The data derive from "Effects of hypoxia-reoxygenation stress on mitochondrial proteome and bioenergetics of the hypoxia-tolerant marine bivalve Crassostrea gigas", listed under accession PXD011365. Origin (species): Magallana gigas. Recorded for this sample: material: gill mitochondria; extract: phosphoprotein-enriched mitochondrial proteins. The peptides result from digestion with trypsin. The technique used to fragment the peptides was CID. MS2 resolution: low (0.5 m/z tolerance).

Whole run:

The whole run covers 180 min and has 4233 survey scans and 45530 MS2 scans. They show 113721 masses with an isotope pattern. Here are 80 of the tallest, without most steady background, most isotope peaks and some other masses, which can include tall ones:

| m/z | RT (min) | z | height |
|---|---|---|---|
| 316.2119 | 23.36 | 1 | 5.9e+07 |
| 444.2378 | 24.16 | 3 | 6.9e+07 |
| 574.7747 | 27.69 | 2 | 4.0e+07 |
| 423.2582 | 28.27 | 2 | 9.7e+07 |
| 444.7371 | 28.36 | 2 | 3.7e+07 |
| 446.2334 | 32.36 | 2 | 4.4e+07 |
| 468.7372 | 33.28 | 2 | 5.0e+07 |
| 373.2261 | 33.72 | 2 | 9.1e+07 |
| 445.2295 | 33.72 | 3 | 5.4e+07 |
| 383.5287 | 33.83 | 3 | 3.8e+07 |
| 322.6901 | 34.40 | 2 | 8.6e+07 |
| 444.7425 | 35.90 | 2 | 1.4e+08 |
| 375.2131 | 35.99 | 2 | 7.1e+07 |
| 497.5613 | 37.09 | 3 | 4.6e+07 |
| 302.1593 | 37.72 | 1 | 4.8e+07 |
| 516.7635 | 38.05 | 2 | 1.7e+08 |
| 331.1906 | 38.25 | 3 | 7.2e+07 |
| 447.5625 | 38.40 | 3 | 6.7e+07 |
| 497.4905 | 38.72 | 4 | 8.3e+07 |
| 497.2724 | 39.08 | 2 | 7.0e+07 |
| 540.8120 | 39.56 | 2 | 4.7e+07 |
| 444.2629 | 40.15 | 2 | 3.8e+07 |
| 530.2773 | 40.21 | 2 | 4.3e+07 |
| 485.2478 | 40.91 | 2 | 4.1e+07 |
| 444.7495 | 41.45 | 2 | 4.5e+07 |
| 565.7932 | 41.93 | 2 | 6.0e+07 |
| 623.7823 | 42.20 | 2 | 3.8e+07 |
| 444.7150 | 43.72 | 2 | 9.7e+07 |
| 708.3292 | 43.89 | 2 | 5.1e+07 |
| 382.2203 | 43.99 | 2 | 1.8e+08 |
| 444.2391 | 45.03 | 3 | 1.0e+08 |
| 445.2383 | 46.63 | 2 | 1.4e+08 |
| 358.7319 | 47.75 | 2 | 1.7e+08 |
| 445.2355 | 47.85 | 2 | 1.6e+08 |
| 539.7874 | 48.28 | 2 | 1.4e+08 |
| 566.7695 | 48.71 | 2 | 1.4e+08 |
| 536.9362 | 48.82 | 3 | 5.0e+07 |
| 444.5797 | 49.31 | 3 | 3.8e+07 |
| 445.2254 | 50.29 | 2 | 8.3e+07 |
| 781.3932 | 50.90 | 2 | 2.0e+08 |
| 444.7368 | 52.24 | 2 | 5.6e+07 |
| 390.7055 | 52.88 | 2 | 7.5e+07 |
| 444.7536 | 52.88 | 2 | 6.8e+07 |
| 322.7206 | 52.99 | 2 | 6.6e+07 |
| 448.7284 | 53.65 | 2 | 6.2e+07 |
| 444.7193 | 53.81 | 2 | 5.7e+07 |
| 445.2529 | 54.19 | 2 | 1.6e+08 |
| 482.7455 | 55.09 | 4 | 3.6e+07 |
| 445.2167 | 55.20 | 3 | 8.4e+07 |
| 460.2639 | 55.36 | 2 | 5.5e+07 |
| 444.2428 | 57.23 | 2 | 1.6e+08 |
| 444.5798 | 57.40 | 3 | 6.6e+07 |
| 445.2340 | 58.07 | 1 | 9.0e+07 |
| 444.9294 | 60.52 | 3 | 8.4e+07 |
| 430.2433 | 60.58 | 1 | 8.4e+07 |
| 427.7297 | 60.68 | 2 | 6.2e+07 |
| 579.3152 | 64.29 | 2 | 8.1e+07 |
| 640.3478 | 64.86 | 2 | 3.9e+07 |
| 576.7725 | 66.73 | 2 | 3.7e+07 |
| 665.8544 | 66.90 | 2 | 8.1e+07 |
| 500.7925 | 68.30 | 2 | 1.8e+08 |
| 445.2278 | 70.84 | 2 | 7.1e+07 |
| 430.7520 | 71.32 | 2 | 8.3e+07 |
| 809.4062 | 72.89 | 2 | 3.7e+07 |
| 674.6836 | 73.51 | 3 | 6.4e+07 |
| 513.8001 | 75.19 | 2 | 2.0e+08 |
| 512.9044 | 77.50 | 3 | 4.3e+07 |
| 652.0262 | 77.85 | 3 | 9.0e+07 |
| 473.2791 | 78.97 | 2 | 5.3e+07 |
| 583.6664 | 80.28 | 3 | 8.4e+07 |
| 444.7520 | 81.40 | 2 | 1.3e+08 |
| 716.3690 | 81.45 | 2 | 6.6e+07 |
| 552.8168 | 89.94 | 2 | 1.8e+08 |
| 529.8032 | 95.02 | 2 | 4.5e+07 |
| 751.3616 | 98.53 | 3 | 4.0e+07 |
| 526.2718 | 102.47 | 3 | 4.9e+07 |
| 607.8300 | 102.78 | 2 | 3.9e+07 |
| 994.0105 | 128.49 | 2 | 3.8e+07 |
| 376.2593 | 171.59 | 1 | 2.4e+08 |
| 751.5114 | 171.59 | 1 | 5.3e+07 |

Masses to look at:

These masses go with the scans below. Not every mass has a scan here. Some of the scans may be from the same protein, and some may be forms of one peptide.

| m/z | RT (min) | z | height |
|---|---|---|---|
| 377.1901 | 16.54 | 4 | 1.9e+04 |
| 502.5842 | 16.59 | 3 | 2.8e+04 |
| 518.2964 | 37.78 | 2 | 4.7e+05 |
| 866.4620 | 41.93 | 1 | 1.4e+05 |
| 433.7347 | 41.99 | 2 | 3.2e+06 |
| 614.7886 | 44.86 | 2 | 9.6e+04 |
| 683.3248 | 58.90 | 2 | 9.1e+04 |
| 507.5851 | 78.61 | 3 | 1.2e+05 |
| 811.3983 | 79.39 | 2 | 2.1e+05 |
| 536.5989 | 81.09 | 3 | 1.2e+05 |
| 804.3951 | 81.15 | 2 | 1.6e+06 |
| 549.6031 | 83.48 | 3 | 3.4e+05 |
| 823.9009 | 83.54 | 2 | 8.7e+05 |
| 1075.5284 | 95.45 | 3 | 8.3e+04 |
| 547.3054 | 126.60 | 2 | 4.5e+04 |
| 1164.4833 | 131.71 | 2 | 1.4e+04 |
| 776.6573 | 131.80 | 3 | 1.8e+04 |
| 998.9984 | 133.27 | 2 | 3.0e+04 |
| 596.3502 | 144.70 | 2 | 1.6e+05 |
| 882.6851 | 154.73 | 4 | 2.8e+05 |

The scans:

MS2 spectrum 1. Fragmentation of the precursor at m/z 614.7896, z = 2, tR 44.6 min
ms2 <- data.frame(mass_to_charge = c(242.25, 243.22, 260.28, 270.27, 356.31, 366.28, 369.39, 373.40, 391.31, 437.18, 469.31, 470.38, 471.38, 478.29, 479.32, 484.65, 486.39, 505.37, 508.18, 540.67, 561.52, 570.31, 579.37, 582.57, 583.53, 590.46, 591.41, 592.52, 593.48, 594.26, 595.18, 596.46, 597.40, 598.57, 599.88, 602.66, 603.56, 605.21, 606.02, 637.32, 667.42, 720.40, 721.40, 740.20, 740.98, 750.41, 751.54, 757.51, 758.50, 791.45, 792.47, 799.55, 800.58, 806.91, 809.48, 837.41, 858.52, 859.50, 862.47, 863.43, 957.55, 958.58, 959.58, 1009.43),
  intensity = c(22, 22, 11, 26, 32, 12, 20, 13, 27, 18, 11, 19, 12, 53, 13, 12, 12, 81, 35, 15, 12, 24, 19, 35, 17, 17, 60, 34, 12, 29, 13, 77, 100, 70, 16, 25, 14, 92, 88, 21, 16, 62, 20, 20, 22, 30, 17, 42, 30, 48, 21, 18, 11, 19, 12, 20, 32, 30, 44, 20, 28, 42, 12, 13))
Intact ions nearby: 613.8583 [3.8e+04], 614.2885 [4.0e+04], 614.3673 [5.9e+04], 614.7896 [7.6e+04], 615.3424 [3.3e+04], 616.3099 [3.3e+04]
Peptide call: FAM(ox)AAELSSER with an M+1 precursor 0.99
From: Glycerol-3-phosphate dehydrogenase (A0A8W8L148, Magallana gigas)
Interpreted peaks:
  391.31 y3
  478.29 y4
  591.41 y5
  720.40 y6
  791.45 y7
  862.47 y8
  1009.43 y9
  505.37 y9 2+
  366.28 b3
  437.18 b4
  508.18 b5
  637.32 b6
  750.41 b7
  837.41 b8
  809.48 a8
  605.21 parent-H2O 2+
  479.32 y4 iso1
  721.40 y6 iso1
  751.54 b7 iso1
  792.47 y7 iso1
  863.43 y8 iso1

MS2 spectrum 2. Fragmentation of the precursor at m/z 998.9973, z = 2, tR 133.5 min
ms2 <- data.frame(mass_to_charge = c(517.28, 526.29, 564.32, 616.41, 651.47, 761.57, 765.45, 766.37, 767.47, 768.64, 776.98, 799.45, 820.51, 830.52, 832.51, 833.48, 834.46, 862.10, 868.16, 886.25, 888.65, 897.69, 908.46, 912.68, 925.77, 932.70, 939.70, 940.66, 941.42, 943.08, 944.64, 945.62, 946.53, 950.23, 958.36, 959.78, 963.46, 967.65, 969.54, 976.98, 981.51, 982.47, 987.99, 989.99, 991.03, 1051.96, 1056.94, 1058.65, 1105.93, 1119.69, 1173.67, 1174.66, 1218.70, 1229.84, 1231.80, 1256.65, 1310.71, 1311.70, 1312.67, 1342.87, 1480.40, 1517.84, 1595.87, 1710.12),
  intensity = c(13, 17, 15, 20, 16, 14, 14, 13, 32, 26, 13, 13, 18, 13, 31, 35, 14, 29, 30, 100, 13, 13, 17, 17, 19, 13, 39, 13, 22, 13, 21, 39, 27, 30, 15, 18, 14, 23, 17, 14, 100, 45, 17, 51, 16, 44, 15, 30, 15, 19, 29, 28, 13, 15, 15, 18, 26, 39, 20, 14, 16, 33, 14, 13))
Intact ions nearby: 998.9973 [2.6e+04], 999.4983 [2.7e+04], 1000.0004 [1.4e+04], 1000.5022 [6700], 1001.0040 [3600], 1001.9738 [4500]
Peptide call: VTEDQ(deam)LHDILSEVDLNR 0.85 / other 0.15
From: Glycerol-3-phosphate dehydrogenase (A0A8W8L148, Magallana gigas)
Interpreted peaks:
  517.28 y4
  616.41 y5
  832.51 y7
  945.62 y8
  1058.65 y9
  1173.67 y10
  1310.71 y11
  776.98 y13 2+
  1595.87 b14
  989.99 parent-H2O 2+
  946.53 y8 iso1

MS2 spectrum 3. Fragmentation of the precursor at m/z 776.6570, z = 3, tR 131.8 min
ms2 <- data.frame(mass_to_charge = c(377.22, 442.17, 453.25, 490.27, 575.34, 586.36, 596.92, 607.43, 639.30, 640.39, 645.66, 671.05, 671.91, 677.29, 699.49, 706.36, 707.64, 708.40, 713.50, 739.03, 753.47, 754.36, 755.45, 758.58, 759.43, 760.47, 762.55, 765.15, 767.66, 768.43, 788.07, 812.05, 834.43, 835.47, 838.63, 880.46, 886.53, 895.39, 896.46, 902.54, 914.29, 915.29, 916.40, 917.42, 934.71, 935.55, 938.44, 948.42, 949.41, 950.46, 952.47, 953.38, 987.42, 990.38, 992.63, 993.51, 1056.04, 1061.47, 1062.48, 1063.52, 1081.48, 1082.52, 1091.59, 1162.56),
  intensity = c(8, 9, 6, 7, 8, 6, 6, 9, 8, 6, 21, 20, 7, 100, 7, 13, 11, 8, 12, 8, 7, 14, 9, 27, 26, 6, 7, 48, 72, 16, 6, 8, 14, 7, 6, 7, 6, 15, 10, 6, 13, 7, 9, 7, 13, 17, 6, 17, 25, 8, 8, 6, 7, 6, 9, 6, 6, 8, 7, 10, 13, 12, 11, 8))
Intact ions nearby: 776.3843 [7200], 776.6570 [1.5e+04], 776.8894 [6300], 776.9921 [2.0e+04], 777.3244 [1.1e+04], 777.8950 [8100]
Peptide call: YYDPNTC(cam)GFDFNGAMEDIAK 0.99
From: Aspartate aminotransferase (A0A8W8JXT7, Magallana gigas)
Interpreted peaks:
  575.34 y5
  706.36 y6
  834.43 y8
  948.42 y9
  788.07 y14 2+
  895.39 y16 2+
  442.17 b3
  754.36 b6
  914.29 b7
  812.05 b14 2+
  1056.04 b18 2+
  1091.59 b19 2+
  739.03 b12-H2O 2+
  767.66 b13-H2O 2+
  990.38 b17-H2O 2+
  835.47 y8 iso1
  915.29 b7 iso1

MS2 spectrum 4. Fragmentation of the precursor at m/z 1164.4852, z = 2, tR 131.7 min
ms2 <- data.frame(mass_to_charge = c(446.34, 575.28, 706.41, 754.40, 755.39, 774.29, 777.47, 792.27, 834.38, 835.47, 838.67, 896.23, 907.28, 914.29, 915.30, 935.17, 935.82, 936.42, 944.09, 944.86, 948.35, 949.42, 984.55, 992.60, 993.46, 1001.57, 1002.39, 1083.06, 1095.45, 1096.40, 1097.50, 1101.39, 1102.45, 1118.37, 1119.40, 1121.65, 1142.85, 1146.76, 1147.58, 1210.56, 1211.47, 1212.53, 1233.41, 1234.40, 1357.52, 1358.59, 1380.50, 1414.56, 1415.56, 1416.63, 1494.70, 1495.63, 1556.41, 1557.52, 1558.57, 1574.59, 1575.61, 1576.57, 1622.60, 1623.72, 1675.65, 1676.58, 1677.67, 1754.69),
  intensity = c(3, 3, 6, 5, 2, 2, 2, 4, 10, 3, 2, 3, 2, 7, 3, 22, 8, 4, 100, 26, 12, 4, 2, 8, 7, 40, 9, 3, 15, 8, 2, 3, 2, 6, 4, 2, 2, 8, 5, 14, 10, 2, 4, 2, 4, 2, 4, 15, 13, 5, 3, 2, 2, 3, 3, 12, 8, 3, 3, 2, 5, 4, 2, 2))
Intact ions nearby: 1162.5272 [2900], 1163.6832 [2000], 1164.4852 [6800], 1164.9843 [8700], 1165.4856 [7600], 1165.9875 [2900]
Same neutral mass as scan 3, at another charge and at about the same time. Shared peaks include that scan's b6, b7, y5, y6, y8 and y9.
Peptide call: YYDPNTC(cam)GFDFNGAMEDIAK 0.99
From: Aspartate aminotransferase (A0A8W8JXT7, Magallana gigas)
Interpreted peaks:
  446.34 y4
  575.28 y5
  706.41 y6
  777.47 y7
  834.38 y8
  948.35 y9
  1095.45 y10
  1210.56 y11
  1357.52 y12
  1414.56 y13
  1574.59 y14
  1675.65 y15
  944.09 y17 2+
  1001.57 y18 2+
  1083.06 y19 2+
  754.40 b6
  914.29 b7
  1118.37 b9
  1233.41 b10
  1380.50 b11
  1622.60 b14
  1557.52 y14-NH3
  992.60 y18-H2O 2+
  896.23 b7-H2O
  1101.39 b9-NH3
  755.39 b6 iso1
  835.47 y8 iso1
  915.30 b7 iso1
  949.42 y9 iso1
  1096.40 y10 iso1
  1102.45 b9-NH3 iso1
  1119.40 b9 iso1
  1211.47 y11 iso1
  1234.40 b10 iso1
  1358.59 y12 iso1
  1415.56 y13 iso1
  1575.61 y14 iso1
  1623.72 b14 iso1
  1676.58 y15 iso1

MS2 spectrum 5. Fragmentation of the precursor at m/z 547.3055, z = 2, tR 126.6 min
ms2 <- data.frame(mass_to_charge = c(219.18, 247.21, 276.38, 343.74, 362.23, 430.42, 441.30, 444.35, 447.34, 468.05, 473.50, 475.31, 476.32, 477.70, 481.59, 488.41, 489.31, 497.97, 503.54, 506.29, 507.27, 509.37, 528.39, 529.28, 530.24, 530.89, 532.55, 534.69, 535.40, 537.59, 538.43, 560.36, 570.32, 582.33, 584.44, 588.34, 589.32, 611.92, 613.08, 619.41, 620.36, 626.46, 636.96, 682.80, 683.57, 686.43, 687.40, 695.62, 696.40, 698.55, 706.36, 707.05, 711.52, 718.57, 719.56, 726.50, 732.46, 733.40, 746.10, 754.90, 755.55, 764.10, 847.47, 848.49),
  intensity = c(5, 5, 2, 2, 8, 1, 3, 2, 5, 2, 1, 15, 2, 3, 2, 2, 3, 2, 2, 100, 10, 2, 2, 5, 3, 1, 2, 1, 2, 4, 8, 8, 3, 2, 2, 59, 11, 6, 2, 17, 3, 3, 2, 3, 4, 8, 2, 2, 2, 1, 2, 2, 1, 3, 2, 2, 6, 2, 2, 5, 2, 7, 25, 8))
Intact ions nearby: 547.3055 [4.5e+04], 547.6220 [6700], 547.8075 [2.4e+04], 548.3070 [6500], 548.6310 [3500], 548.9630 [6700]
Peptide call: VFDLIPFSR 0.99
From: 3-beta hydroxysteroid dehydrogenase/isomerase domain-containing protein (A0A8W8KH36, Magallana gigas)
Interpreted peaks:
  506.29 y4
  619.41 y5
  732.46 y6
  847.47 y7
  247.21 b2
  362.23 b3
  475.31 b4
  588.34 b5
  570.32 b5-H2O
  219.18 a2
  447.34 a4
  560.36 a5
  538.43 parent-H2O 2+
  476.32 b4 iso1
  507.27 y4 iso1
  589.32 b5 iso1
  620.36 y5 iso1
  733.40 y6 iso1
  848.49 y7 iso1

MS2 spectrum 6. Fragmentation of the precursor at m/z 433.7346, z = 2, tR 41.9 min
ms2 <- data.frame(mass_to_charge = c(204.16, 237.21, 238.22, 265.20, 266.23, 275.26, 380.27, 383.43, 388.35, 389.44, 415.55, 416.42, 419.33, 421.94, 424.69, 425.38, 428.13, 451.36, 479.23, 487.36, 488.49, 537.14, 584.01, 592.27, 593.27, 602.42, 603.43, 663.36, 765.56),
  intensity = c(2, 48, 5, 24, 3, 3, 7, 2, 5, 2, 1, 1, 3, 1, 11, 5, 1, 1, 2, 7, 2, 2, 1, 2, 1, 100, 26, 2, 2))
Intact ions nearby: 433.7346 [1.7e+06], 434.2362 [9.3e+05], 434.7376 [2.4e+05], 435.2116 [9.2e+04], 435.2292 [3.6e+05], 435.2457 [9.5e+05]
Peptide call: TYDVIAGK 0.99
From: Glycerol-3-phosphate dehydrogenase (A0A8W8L148, Magallana gigas)
Interpreted peaks:
  204.16 y2
  275.26 y3
  388.35 y4
  487.36 y5
  602.42 y6
  765.56 y7
  383.43 y7 2+
  265.20 b2
  380.27 b3
  479.23 b4
  663.36 b6
  237.21 a2
  424.69 parent-H2O 2+
  389.44 y4 iso1
  488.49 y5 iso1
  603.43 y6 iso1

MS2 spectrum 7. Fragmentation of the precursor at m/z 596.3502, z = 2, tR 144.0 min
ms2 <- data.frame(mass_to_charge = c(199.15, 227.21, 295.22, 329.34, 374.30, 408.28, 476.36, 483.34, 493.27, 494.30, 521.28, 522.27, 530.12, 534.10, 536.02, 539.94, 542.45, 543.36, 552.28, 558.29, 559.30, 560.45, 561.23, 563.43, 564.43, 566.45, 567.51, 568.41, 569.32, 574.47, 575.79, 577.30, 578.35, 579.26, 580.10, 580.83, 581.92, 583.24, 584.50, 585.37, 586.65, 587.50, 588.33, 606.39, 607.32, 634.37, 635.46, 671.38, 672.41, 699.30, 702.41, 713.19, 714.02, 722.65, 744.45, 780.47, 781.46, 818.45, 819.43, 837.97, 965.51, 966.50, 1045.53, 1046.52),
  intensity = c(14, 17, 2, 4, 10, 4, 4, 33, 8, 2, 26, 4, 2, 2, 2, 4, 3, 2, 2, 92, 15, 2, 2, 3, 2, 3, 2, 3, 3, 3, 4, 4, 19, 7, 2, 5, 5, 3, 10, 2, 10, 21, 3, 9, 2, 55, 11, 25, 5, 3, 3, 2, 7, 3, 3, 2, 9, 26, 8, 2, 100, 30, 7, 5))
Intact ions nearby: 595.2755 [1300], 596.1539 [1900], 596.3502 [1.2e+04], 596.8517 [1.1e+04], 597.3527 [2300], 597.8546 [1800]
Peptide call: IIFFLPWQK 0.99
From: Glycerol-3-phosphate dehydrogenase (A0A8W8L148, Magallana gigas)
Interpreted peaks:
  558.29 y4
  671.38 y5
  818.45 y6
  965.51 y7
  483.34 y7 2+
  539.94 y8 2+
  227.21 b2
  374.30 b3
  521.28 b4
  634.37 b5
  1045.53 b8
  199.15 a2
  493.27 a4
  606.39 a5
  587.50 parent-H2O 2+
  522.27 b4 iso1
  559.30 y4 iso1
  635.46 b5 iso1
  672.41 y5 iso1
  819.43 y6 iso1
  966.50 y7 iso1
  1046.52 b8 iso1

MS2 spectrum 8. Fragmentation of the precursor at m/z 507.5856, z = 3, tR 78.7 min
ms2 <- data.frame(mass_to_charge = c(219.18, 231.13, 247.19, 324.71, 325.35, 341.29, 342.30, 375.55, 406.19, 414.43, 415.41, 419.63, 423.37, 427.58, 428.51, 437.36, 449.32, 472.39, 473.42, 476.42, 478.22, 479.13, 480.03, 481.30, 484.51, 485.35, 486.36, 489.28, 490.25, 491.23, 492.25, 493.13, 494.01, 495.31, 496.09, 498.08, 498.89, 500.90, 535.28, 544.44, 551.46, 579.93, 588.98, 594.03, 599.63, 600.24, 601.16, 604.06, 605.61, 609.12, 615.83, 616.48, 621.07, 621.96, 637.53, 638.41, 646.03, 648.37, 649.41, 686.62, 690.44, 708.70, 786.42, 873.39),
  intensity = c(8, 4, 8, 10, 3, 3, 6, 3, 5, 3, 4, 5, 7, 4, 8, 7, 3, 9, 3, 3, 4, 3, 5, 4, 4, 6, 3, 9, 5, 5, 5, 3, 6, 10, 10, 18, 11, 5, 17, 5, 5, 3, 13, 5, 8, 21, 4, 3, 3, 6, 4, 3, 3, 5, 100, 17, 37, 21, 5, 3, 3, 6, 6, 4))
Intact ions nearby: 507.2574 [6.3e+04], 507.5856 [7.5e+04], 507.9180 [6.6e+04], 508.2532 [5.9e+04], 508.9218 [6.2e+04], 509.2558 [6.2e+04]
Peptide call: DDNGKPFVLEC(cam)VK 0.99
From: Aspartate aminotransferase (A0A8W8JXT7, Magallana gigas)
Interpreted peaks:
  406.19 y3
  535.28 y4
  648.37 y5
  324.71 y5 2+
  588.98 y10 2+
  646.03 y11 2+
  231.13 b2
  873.39 b8
  649.41 y5 iso1

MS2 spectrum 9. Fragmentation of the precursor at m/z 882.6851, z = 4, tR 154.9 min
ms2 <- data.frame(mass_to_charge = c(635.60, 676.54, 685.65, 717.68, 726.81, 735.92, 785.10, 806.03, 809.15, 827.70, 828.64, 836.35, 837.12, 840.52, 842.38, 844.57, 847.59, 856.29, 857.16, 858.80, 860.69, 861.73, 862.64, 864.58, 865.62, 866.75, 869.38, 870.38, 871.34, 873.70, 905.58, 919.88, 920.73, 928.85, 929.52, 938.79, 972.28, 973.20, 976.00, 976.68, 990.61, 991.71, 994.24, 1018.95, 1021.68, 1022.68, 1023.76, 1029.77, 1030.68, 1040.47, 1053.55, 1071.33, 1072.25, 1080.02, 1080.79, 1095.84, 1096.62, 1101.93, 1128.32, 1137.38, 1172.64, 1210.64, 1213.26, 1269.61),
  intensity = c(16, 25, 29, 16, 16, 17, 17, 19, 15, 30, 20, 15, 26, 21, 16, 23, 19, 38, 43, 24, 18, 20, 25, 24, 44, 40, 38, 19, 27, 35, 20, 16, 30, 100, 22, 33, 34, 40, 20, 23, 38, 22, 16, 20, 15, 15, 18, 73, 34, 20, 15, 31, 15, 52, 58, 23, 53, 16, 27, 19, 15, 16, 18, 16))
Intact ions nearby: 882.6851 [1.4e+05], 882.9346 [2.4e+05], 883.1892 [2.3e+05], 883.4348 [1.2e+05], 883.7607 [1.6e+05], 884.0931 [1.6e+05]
Peptide call: HTLAGTTDSPC(cam)DLTDSPAPTEKEIQFILNEVK 0.90
From: Glycerol-3-phosphate dehydrogenase (A0A8W8L148, Magallana gigas)
Interpreted peaks:
  862.64 y7
  990.61 y8
  928.85 y16 2+
  972.28 y17 2+
  1029.77 y18 2+
  1080.02 y19 2+
  735.92 b14 2+
  837.12 b16 2+
  1213.26 b23 2+
  1269.61 b24 2+
  938.79 b26 3+
  844.57 y14 2+ or y7-H2O
  991.71 y8 iso1

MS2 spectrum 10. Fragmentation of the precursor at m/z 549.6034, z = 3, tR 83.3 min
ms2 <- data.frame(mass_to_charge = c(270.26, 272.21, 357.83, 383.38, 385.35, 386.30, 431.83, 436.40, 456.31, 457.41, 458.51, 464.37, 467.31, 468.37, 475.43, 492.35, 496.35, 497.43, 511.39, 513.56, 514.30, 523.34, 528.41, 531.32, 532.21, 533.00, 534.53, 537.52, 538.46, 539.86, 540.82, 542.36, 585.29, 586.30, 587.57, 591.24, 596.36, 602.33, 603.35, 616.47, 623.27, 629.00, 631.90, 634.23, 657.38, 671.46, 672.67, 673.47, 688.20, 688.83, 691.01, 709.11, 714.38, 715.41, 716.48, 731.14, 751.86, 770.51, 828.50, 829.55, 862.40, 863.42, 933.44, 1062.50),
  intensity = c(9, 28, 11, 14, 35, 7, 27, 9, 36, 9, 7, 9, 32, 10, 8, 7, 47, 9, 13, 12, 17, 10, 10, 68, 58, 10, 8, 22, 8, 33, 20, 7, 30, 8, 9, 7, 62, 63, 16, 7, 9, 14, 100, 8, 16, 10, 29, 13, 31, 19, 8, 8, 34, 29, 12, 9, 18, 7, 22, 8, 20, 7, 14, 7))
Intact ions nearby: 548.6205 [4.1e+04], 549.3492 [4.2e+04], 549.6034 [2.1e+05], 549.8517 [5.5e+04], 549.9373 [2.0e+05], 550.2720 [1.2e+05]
Peptide call: LAFC(cam)NANAAEEALPR 0.90
From: Glycerol-3-phosphate dehydrogenase (A0A8W8L148, Magallana gigas)
Interpreted peaks:
  272.21 y2
  385.35 y3
  456.31 y4
  585.29 y5
  714.38 y6
  357.83 y6 2+
  492.35 b4
  862.40 b8
  431.83 b8 2+
  933.44 b9
  467.31 b9 2+
  1062.50 b10
  596.36 b11 2+
  631.90 b12 2+
  688.20 b13 2+
  386.30 y3 iso1
  457.41 y4 iso1
  586.30 y5 iso1
  863.42 b8 iso1

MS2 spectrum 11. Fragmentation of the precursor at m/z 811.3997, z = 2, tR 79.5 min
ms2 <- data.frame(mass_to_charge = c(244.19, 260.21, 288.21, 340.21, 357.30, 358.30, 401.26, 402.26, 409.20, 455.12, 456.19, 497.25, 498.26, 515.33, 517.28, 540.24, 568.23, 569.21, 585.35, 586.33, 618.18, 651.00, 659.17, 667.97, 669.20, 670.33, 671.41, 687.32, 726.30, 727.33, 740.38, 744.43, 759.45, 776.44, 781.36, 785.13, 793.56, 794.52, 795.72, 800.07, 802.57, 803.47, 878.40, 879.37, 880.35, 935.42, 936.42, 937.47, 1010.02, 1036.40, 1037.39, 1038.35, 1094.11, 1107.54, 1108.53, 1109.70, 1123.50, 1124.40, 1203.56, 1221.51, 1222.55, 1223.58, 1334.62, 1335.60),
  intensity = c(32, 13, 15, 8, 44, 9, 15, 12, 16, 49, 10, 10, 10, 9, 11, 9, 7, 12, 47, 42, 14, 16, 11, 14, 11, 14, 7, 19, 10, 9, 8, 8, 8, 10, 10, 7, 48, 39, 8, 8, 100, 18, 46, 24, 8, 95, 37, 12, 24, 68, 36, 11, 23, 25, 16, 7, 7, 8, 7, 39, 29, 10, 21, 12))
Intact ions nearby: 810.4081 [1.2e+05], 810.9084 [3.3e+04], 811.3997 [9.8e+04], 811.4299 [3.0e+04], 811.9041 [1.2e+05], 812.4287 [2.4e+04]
Peptide call: C(pam)IINATGPYTDNIR 0.75 / other 0.25
From: Glycerol-3-phosphate dehydrogenase (A0A8W8L148, Magallana gigas), if the peptide is right
Interpreted peaks:
  402.26 y3
  517.28 y4
  618.18 y5
  781.36 y6
  878.40 y7
  935.42 y8
  1036.40 y9
  1107.54 y10
  1221.51 y11
  667.97 y12 2+
  401.26 b3
  515.33 b4
  687.32 b6
  744.43 b7
  497.25 b4-H2O
  568.23 b5-H2O
  569.21 b5-NH3
  670.33 b6-NH3
  726.30 b7-H2O
  260.21 a2
  288.21 y2 or b2
  1334.62 y12 or b12
  802.57 parent-H2O 2+
  671.41 b6-NH3 iso1
  879.37 y7 iso1
  936.42 y8 iso1
  1037.39 y9 iso1
  1108.53 y10 iso1
  1222.55 y11 iso1

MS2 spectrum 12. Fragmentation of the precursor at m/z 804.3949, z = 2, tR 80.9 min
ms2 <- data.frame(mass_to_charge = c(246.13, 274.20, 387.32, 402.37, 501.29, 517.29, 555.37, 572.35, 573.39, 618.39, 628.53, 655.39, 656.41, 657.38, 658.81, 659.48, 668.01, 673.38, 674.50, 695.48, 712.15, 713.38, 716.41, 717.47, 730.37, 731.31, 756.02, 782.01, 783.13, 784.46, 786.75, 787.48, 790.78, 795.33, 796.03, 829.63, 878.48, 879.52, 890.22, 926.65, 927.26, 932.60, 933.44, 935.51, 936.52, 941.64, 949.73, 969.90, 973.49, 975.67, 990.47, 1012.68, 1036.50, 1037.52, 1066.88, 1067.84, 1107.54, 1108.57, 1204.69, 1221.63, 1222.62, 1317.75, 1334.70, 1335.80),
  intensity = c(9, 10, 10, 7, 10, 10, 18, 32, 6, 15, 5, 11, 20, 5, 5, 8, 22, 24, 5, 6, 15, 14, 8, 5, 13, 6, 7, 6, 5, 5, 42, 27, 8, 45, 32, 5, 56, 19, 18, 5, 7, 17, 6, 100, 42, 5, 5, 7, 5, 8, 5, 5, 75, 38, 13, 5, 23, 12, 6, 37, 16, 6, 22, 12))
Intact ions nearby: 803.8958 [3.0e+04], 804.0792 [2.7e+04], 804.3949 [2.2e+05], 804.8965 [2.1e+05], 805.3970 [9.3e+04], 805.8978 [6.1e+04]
Peptide call: C(cam)IINATGPYTDNIR 0.99
From: Glycerol-3-phosphate dehydrogenase (A0A8W8L148, Magallana gigas)
Interpreted peaks:
  402.37 y3
  517.29 y4
  618.39 y5
  878.48 y7
  935.51 y8
  1036.50 y9
  1107.54 y10
  1221.63 y11
  1334.70 y12
  668.01 y12 2+
  274.20 b2
  387.32 b3
  501.29 b4
  572.35 b5
  673.38 b6
  730.37 b7
  990.47 b9
  1204.69 y11-NH3
  1317.75 y12-NH3
  555.37 b5-NH3
  655.39 b6-H2O
  656.41 b6-NH3
  973.49 b9-NH3
  246.13 a2
  795.33 parent-H2O 2+
  573.39 b5 iso1
  657.38 b6-NH3 iso1
  674.50 b6 iso1
  731.31 b7 iso1
  879.52 y7 iso1
  936.52 y8 iso1
  1037.52 y9 iso1
  1108.57 y10 iso1
  1222.62 y11 iso1
  1335.80 y12 iso1

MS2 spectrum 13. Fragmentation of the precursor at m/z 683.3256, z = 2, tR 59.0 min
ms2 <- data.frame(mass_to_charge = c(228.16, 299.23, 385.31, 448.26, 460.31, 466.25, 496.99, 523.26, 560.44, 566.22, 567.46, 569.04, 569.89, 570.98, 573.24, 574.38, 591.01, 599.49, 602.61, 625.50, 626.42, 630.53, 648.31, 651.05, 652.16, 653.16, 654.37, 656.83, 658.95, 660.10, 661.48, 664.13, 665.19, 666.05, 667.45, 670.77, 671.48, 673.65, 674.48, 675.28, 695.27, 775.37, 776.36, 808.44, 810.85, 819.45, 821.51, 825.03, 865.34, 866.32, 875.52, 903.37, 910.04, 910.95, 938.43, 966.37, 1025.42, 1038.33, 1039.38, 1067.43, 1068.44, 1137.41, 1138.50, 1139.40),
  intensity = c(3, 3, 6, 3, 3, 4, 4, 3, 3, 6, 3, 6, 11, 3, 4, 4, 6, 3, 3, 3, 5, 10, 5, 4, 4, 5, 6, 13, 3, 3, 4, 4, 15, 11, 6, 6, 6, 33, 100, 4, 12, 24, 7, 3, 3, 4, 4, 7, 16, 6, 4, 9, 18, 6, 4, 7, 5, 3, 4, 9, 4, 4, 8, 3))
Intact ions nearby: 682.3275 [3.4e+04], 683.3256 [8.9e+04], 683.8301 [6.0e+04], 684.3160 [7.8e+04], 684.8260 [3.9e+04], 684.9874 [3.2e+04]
Peptide call: QGITTGIEC(cam)MQK 0.85 / other 0.15
From: RBR-type E3 ubiquitin transferase (CGI_10010960, K1QZS8, Magallana gigas)
Interpreted peaks:
  566.22 y4
  695.27 y5
  808.44 y6
  865.34 y7
  966.37 y8
  1067.43 y9
  299.23 b3
  671.48 b7
  654.37 b7-NH3
  674.48 parent-H2O 2+
  866.32 y7 iso1
  1068.44 y9 iso1

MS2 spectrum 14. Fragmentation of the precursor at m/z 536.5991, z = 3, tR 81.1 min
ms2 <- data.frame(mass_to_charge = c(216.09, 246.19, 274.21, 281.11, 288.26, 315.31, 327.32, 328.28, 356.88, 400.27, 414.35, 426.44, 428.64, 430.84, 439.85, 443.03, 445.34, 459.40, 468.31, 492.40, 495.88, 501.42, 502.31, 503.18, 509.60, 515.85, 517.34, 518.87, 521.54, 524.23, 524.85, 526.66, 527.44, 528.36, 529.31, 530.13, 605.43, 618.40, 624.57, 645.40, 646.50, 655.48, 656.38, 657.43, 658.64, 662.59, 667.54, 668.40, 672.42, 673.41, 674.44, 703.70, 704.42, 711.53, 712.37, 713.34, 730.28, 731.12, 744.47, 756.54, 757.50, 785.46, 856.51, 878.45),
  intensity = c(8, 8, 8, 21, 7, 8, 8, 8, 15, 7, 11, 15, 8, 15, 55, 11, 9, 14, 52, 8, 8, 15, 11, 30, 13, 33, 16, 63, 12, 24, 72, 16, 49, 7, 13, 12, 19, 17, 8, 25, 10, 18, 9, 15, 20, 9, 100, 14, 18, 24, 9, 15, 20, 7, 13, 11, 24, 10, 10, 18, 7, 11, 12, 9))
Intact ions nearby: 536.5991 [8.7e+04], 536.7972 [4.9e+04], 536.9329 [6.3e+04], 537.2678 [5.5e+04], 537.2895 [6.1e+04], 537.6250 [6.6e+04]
The same neutral mass as scan 12, in a different charge state and at about the same time. The peaks in common include scan 12's b2, b6, y4, y5 and y7.
Peptide call: C(cam)IINATGPYTDNIR 0.99
From: Glycerol-3-phosphate dehydrogenase (A0A8W8L148, Magallana gigas)
Interpreted peaks:
  288.26 y2
  517.34 y4
  618.40 y5
  878.45 y7
  439.85 y7 2+
  468.31 y8 2+
  518.87 y9 2+
  274.21 b2
  673.41 b6
  414.35 b8 2+
  495.88 b9 2+
  712.37 b7-H2O
  356.88 b7-H2O 2+
  246.19 a2
  645.40 a6
  674.44 b6 iso1

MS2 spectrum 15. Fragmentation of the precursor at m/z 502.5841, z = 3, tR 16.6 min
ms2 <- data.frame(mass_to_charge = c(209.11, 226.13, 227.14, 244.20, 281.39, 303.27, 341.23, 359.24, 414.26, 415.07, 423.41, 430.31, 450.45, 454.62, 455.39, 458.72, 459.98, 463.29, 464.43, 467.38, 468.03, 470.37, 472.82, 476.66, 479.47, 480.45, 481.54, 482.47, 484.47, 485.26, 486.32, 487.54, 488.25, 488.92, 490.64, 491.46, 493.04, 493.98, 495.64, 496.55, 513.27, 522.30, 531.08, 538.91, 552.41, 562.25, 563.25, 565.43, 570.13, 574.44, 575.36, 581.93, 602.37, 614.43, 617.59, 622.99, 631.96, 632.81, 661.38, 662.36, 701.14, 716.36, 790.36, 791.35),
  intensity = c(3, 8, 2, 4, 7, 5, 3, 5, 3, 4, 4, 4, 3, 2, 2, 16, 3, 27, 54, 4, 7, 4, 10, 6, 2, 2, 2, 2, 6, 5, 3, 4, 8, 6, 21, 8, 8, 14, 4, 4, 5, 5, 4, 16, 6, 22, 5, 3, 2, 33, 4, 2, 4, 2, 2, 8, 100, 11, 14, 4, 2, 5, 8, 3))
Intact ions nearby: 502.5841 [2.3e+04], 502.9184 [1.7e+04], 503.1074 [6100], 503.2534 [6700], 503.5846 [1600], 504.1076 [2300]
Peptide call: DKDATGKEVVC(cam)GAR 0.99
From: Glycerol-3-phosphate dehydrogenase (A0A8W8L148, Magallana gigas)
Interpreted peaks:
  303.27 y3
  463.29 y4
  562.25 y5
  661.38 y6
  790.36 y7
  488.25 y9 2+
  538.91 y10 2+
  574.44 y11 2+
  631.96 y12 2+
  244.20 b2
  359.24 b3
  430.31 b4
  716.36 b7
  472.82 b9 2+
  622.99 y12-H2O 2+
  226.13 b2-H2O
  563.25 y5 iso1
  662.36 y6 iso1
  791.35 y7 iso1

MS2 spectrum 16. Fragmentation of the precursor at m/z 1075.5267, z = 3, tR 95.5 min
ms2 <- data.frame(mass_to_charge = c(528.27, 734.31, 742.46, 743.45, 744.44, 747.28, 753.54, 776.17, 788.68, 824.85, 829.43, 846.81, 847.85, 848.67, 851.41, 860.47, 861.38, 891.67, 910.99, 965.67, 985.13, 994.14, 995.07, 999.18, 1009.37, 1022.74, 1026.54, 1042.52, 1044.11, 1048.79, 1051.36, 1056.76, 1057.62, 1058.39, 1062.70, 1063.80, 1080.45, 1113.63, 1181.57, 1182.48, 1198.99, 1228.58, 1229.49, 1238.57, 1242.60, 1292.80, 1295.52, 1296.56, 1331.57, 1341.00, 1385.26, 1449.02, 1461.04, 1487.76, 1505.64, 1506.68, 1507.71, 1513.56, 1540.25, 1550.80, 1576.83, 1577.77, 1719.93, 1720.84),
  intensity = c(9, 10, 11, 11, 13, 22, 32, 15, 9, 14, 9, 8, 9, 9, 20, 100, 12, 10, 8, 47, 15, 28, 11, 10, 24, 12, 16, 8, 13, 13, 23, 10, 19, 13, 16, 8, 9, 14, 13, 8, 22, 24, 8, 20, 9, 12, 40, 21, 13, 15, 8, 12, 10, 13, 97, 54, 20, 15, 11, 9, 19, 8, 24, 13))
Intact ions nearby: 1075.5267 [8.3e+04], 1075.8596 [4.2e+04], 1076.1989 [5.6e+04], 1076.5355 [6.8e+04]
Peptide call: KAEQALTSGNLDKEYAPIGGTPEFC(cam)LESAK 0.99
From: a variant or close relative of Aspartate aminotransferase (A0A8W8JXT7, Magallana gigas)
Interpreted peaks:
  1080.45 y9
  1181.57 y10
  1238.57 y11
  1295.52 y12
  1505.64 y14
  753.54 y14 2+
  1576.83 y15
  999.18 y18 2+
  1056.76 y19 2+
  1198.99 y22 2+
  1292.80 y24 2+
  1449.02 y27 2+
  1513.56 y28 2+
  1009.37 y28 3+
  528.27 b5
  829.43 b8
  1113.63 b11
  1228.58 b12
  824.85 b15 2+
  1719.93 b16
  860.47 b16 2+
  965.67 b18 2+
  994.14 b19 2+
  1022.74 b20 2+
  1461.04 b27 2+
  1487.76 y14-H2O
  851.41 b16-H2O 2+
  985.13 b19-H2O 2+
  1182.48 y10 iso1
  1229.49 b12 iso1
  1296.56 y12 iso1
  1506.68 y14 iso1
  1577.77 y15 iso1
  1720.84 b16 iso1

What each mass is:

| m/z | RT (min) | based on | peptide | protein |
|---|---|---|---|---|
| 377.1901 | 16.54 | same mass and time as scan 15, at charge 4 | DKDATGKEVVC(cam)GAR | Glycerol-3-phosphate dehydrogenase (A0A8W8L148) |
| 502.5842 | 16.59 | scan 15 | DKDATGKEVVC(cam)GAR | Glycerol-3-phosphate dehydrogenase (A0A8W8L148) |
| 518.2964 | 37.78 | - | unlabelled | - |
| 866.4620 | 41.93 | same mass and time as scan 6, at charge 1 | TYDVIAGK | Glycerol-3-phosphate dehydrogenase (A0A8W8L148) |
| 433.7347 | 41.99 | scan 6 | TYDVIAGK | Glycerol-3-phosphate dehydrogenase (A0A8W8L148) |
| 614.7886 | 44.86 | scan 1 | FAM(ox)AAELSSER with an M+1 precursor | Glycerol-3-phosphate dehydrogenase (A0A8W8L148) |
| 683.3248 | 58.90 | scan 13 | QGITTGIEC(cam)MQK | RBR-type E3 ubiquitin transferase (K1QZS8) |
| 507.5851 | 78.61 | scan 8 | DDNGKPFVLEC(cam)VK | Aspartate aminotransferase (A0A8W8JXT7) |
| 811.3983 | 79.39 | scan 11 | C(pam)IINATGPYTDNIR (uncertain) | Glycerol-3-phosphate dehydrogenase (A0A8W8L148), if the peptide is right |
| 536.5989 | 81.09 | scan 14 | C(cam)IINATGPYTDNIR | Glycerol-3-phosphate dehydrogenase (A0A8W8L148) |
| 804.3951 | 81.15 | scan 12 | C(cam)IINATGPYTDNIR | Glycerol-3-phosphate dehydrogenase (A0A8W8L148) |
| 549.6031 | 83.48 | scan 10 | LAFC(cam)NANAAEEALPR | Glycerol-3-phosphate dehydrogenase (A0A8W8L148) |
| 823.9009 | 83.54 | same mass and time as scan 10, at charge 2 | LAFC(cam)NANAAEEALPR | Glycerol-3-phosphate dehydrogenase (A0A8W8L148) |
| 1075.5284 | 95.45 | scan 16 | KAEQALTSGNLDKEYAPIGGTPEFC(cam)LESAK | a variant or close relative of Aspartate aminotransferase (A0A8W8JXT7) |
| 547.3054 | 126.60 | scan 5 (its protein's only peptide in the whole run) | VFDLIPFSR | 3-beta hydroxysteroid dehydrogenase/isomerase domain-containing protein (A0A8W8KH36) (rests on one peptide) |
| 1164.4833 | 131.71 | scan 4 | YYDPNTC(cam)GFDFNGAMEDIAK | Aspartate aminotransferase (A0A8W8JXT7) |
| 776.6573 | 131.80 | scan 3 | YYDPNTC(cam)GFDFNGAMEDIAK | Aspartate aminotransferase (A0A8W8JXT7) |
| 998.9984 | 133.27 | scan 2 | VTEDQ(deam)LHDILSEVDLNR | Glycerol-3-phosphate dehydrogenase (A0A8W8L148) |
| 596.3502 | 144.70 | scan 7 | IIFFLPWQK | Glycerol-3-phosphate dehydrogenase (A0A8W8L148) |
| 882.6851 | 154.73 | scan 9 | HTLAGTTDSPC(cam)DLTDSPAPTEKEIQFILNEVK | Glycerol-3-phosphate dehydrogenase (A0A8W8L148) |

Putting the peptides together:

- Scans 1, 2, 6, 7, 9, 10, 12, 14 and 15: 8 peptides of Glycerol-3-phosphate dehydrogenase (A0A8W8L148, Magallana gigas). These scans cover residues 176-183, 252-265, 281-294, 336-376, 555-569, 654-670 and 723-733 of its 743 residues. Scan 11 may belong here too.
- Scans 3, 4, 8 and 16: 3 peptides of Aspartate aminotransferase (A0A8W8JXT7, Magallana gigas) or of its close relatives.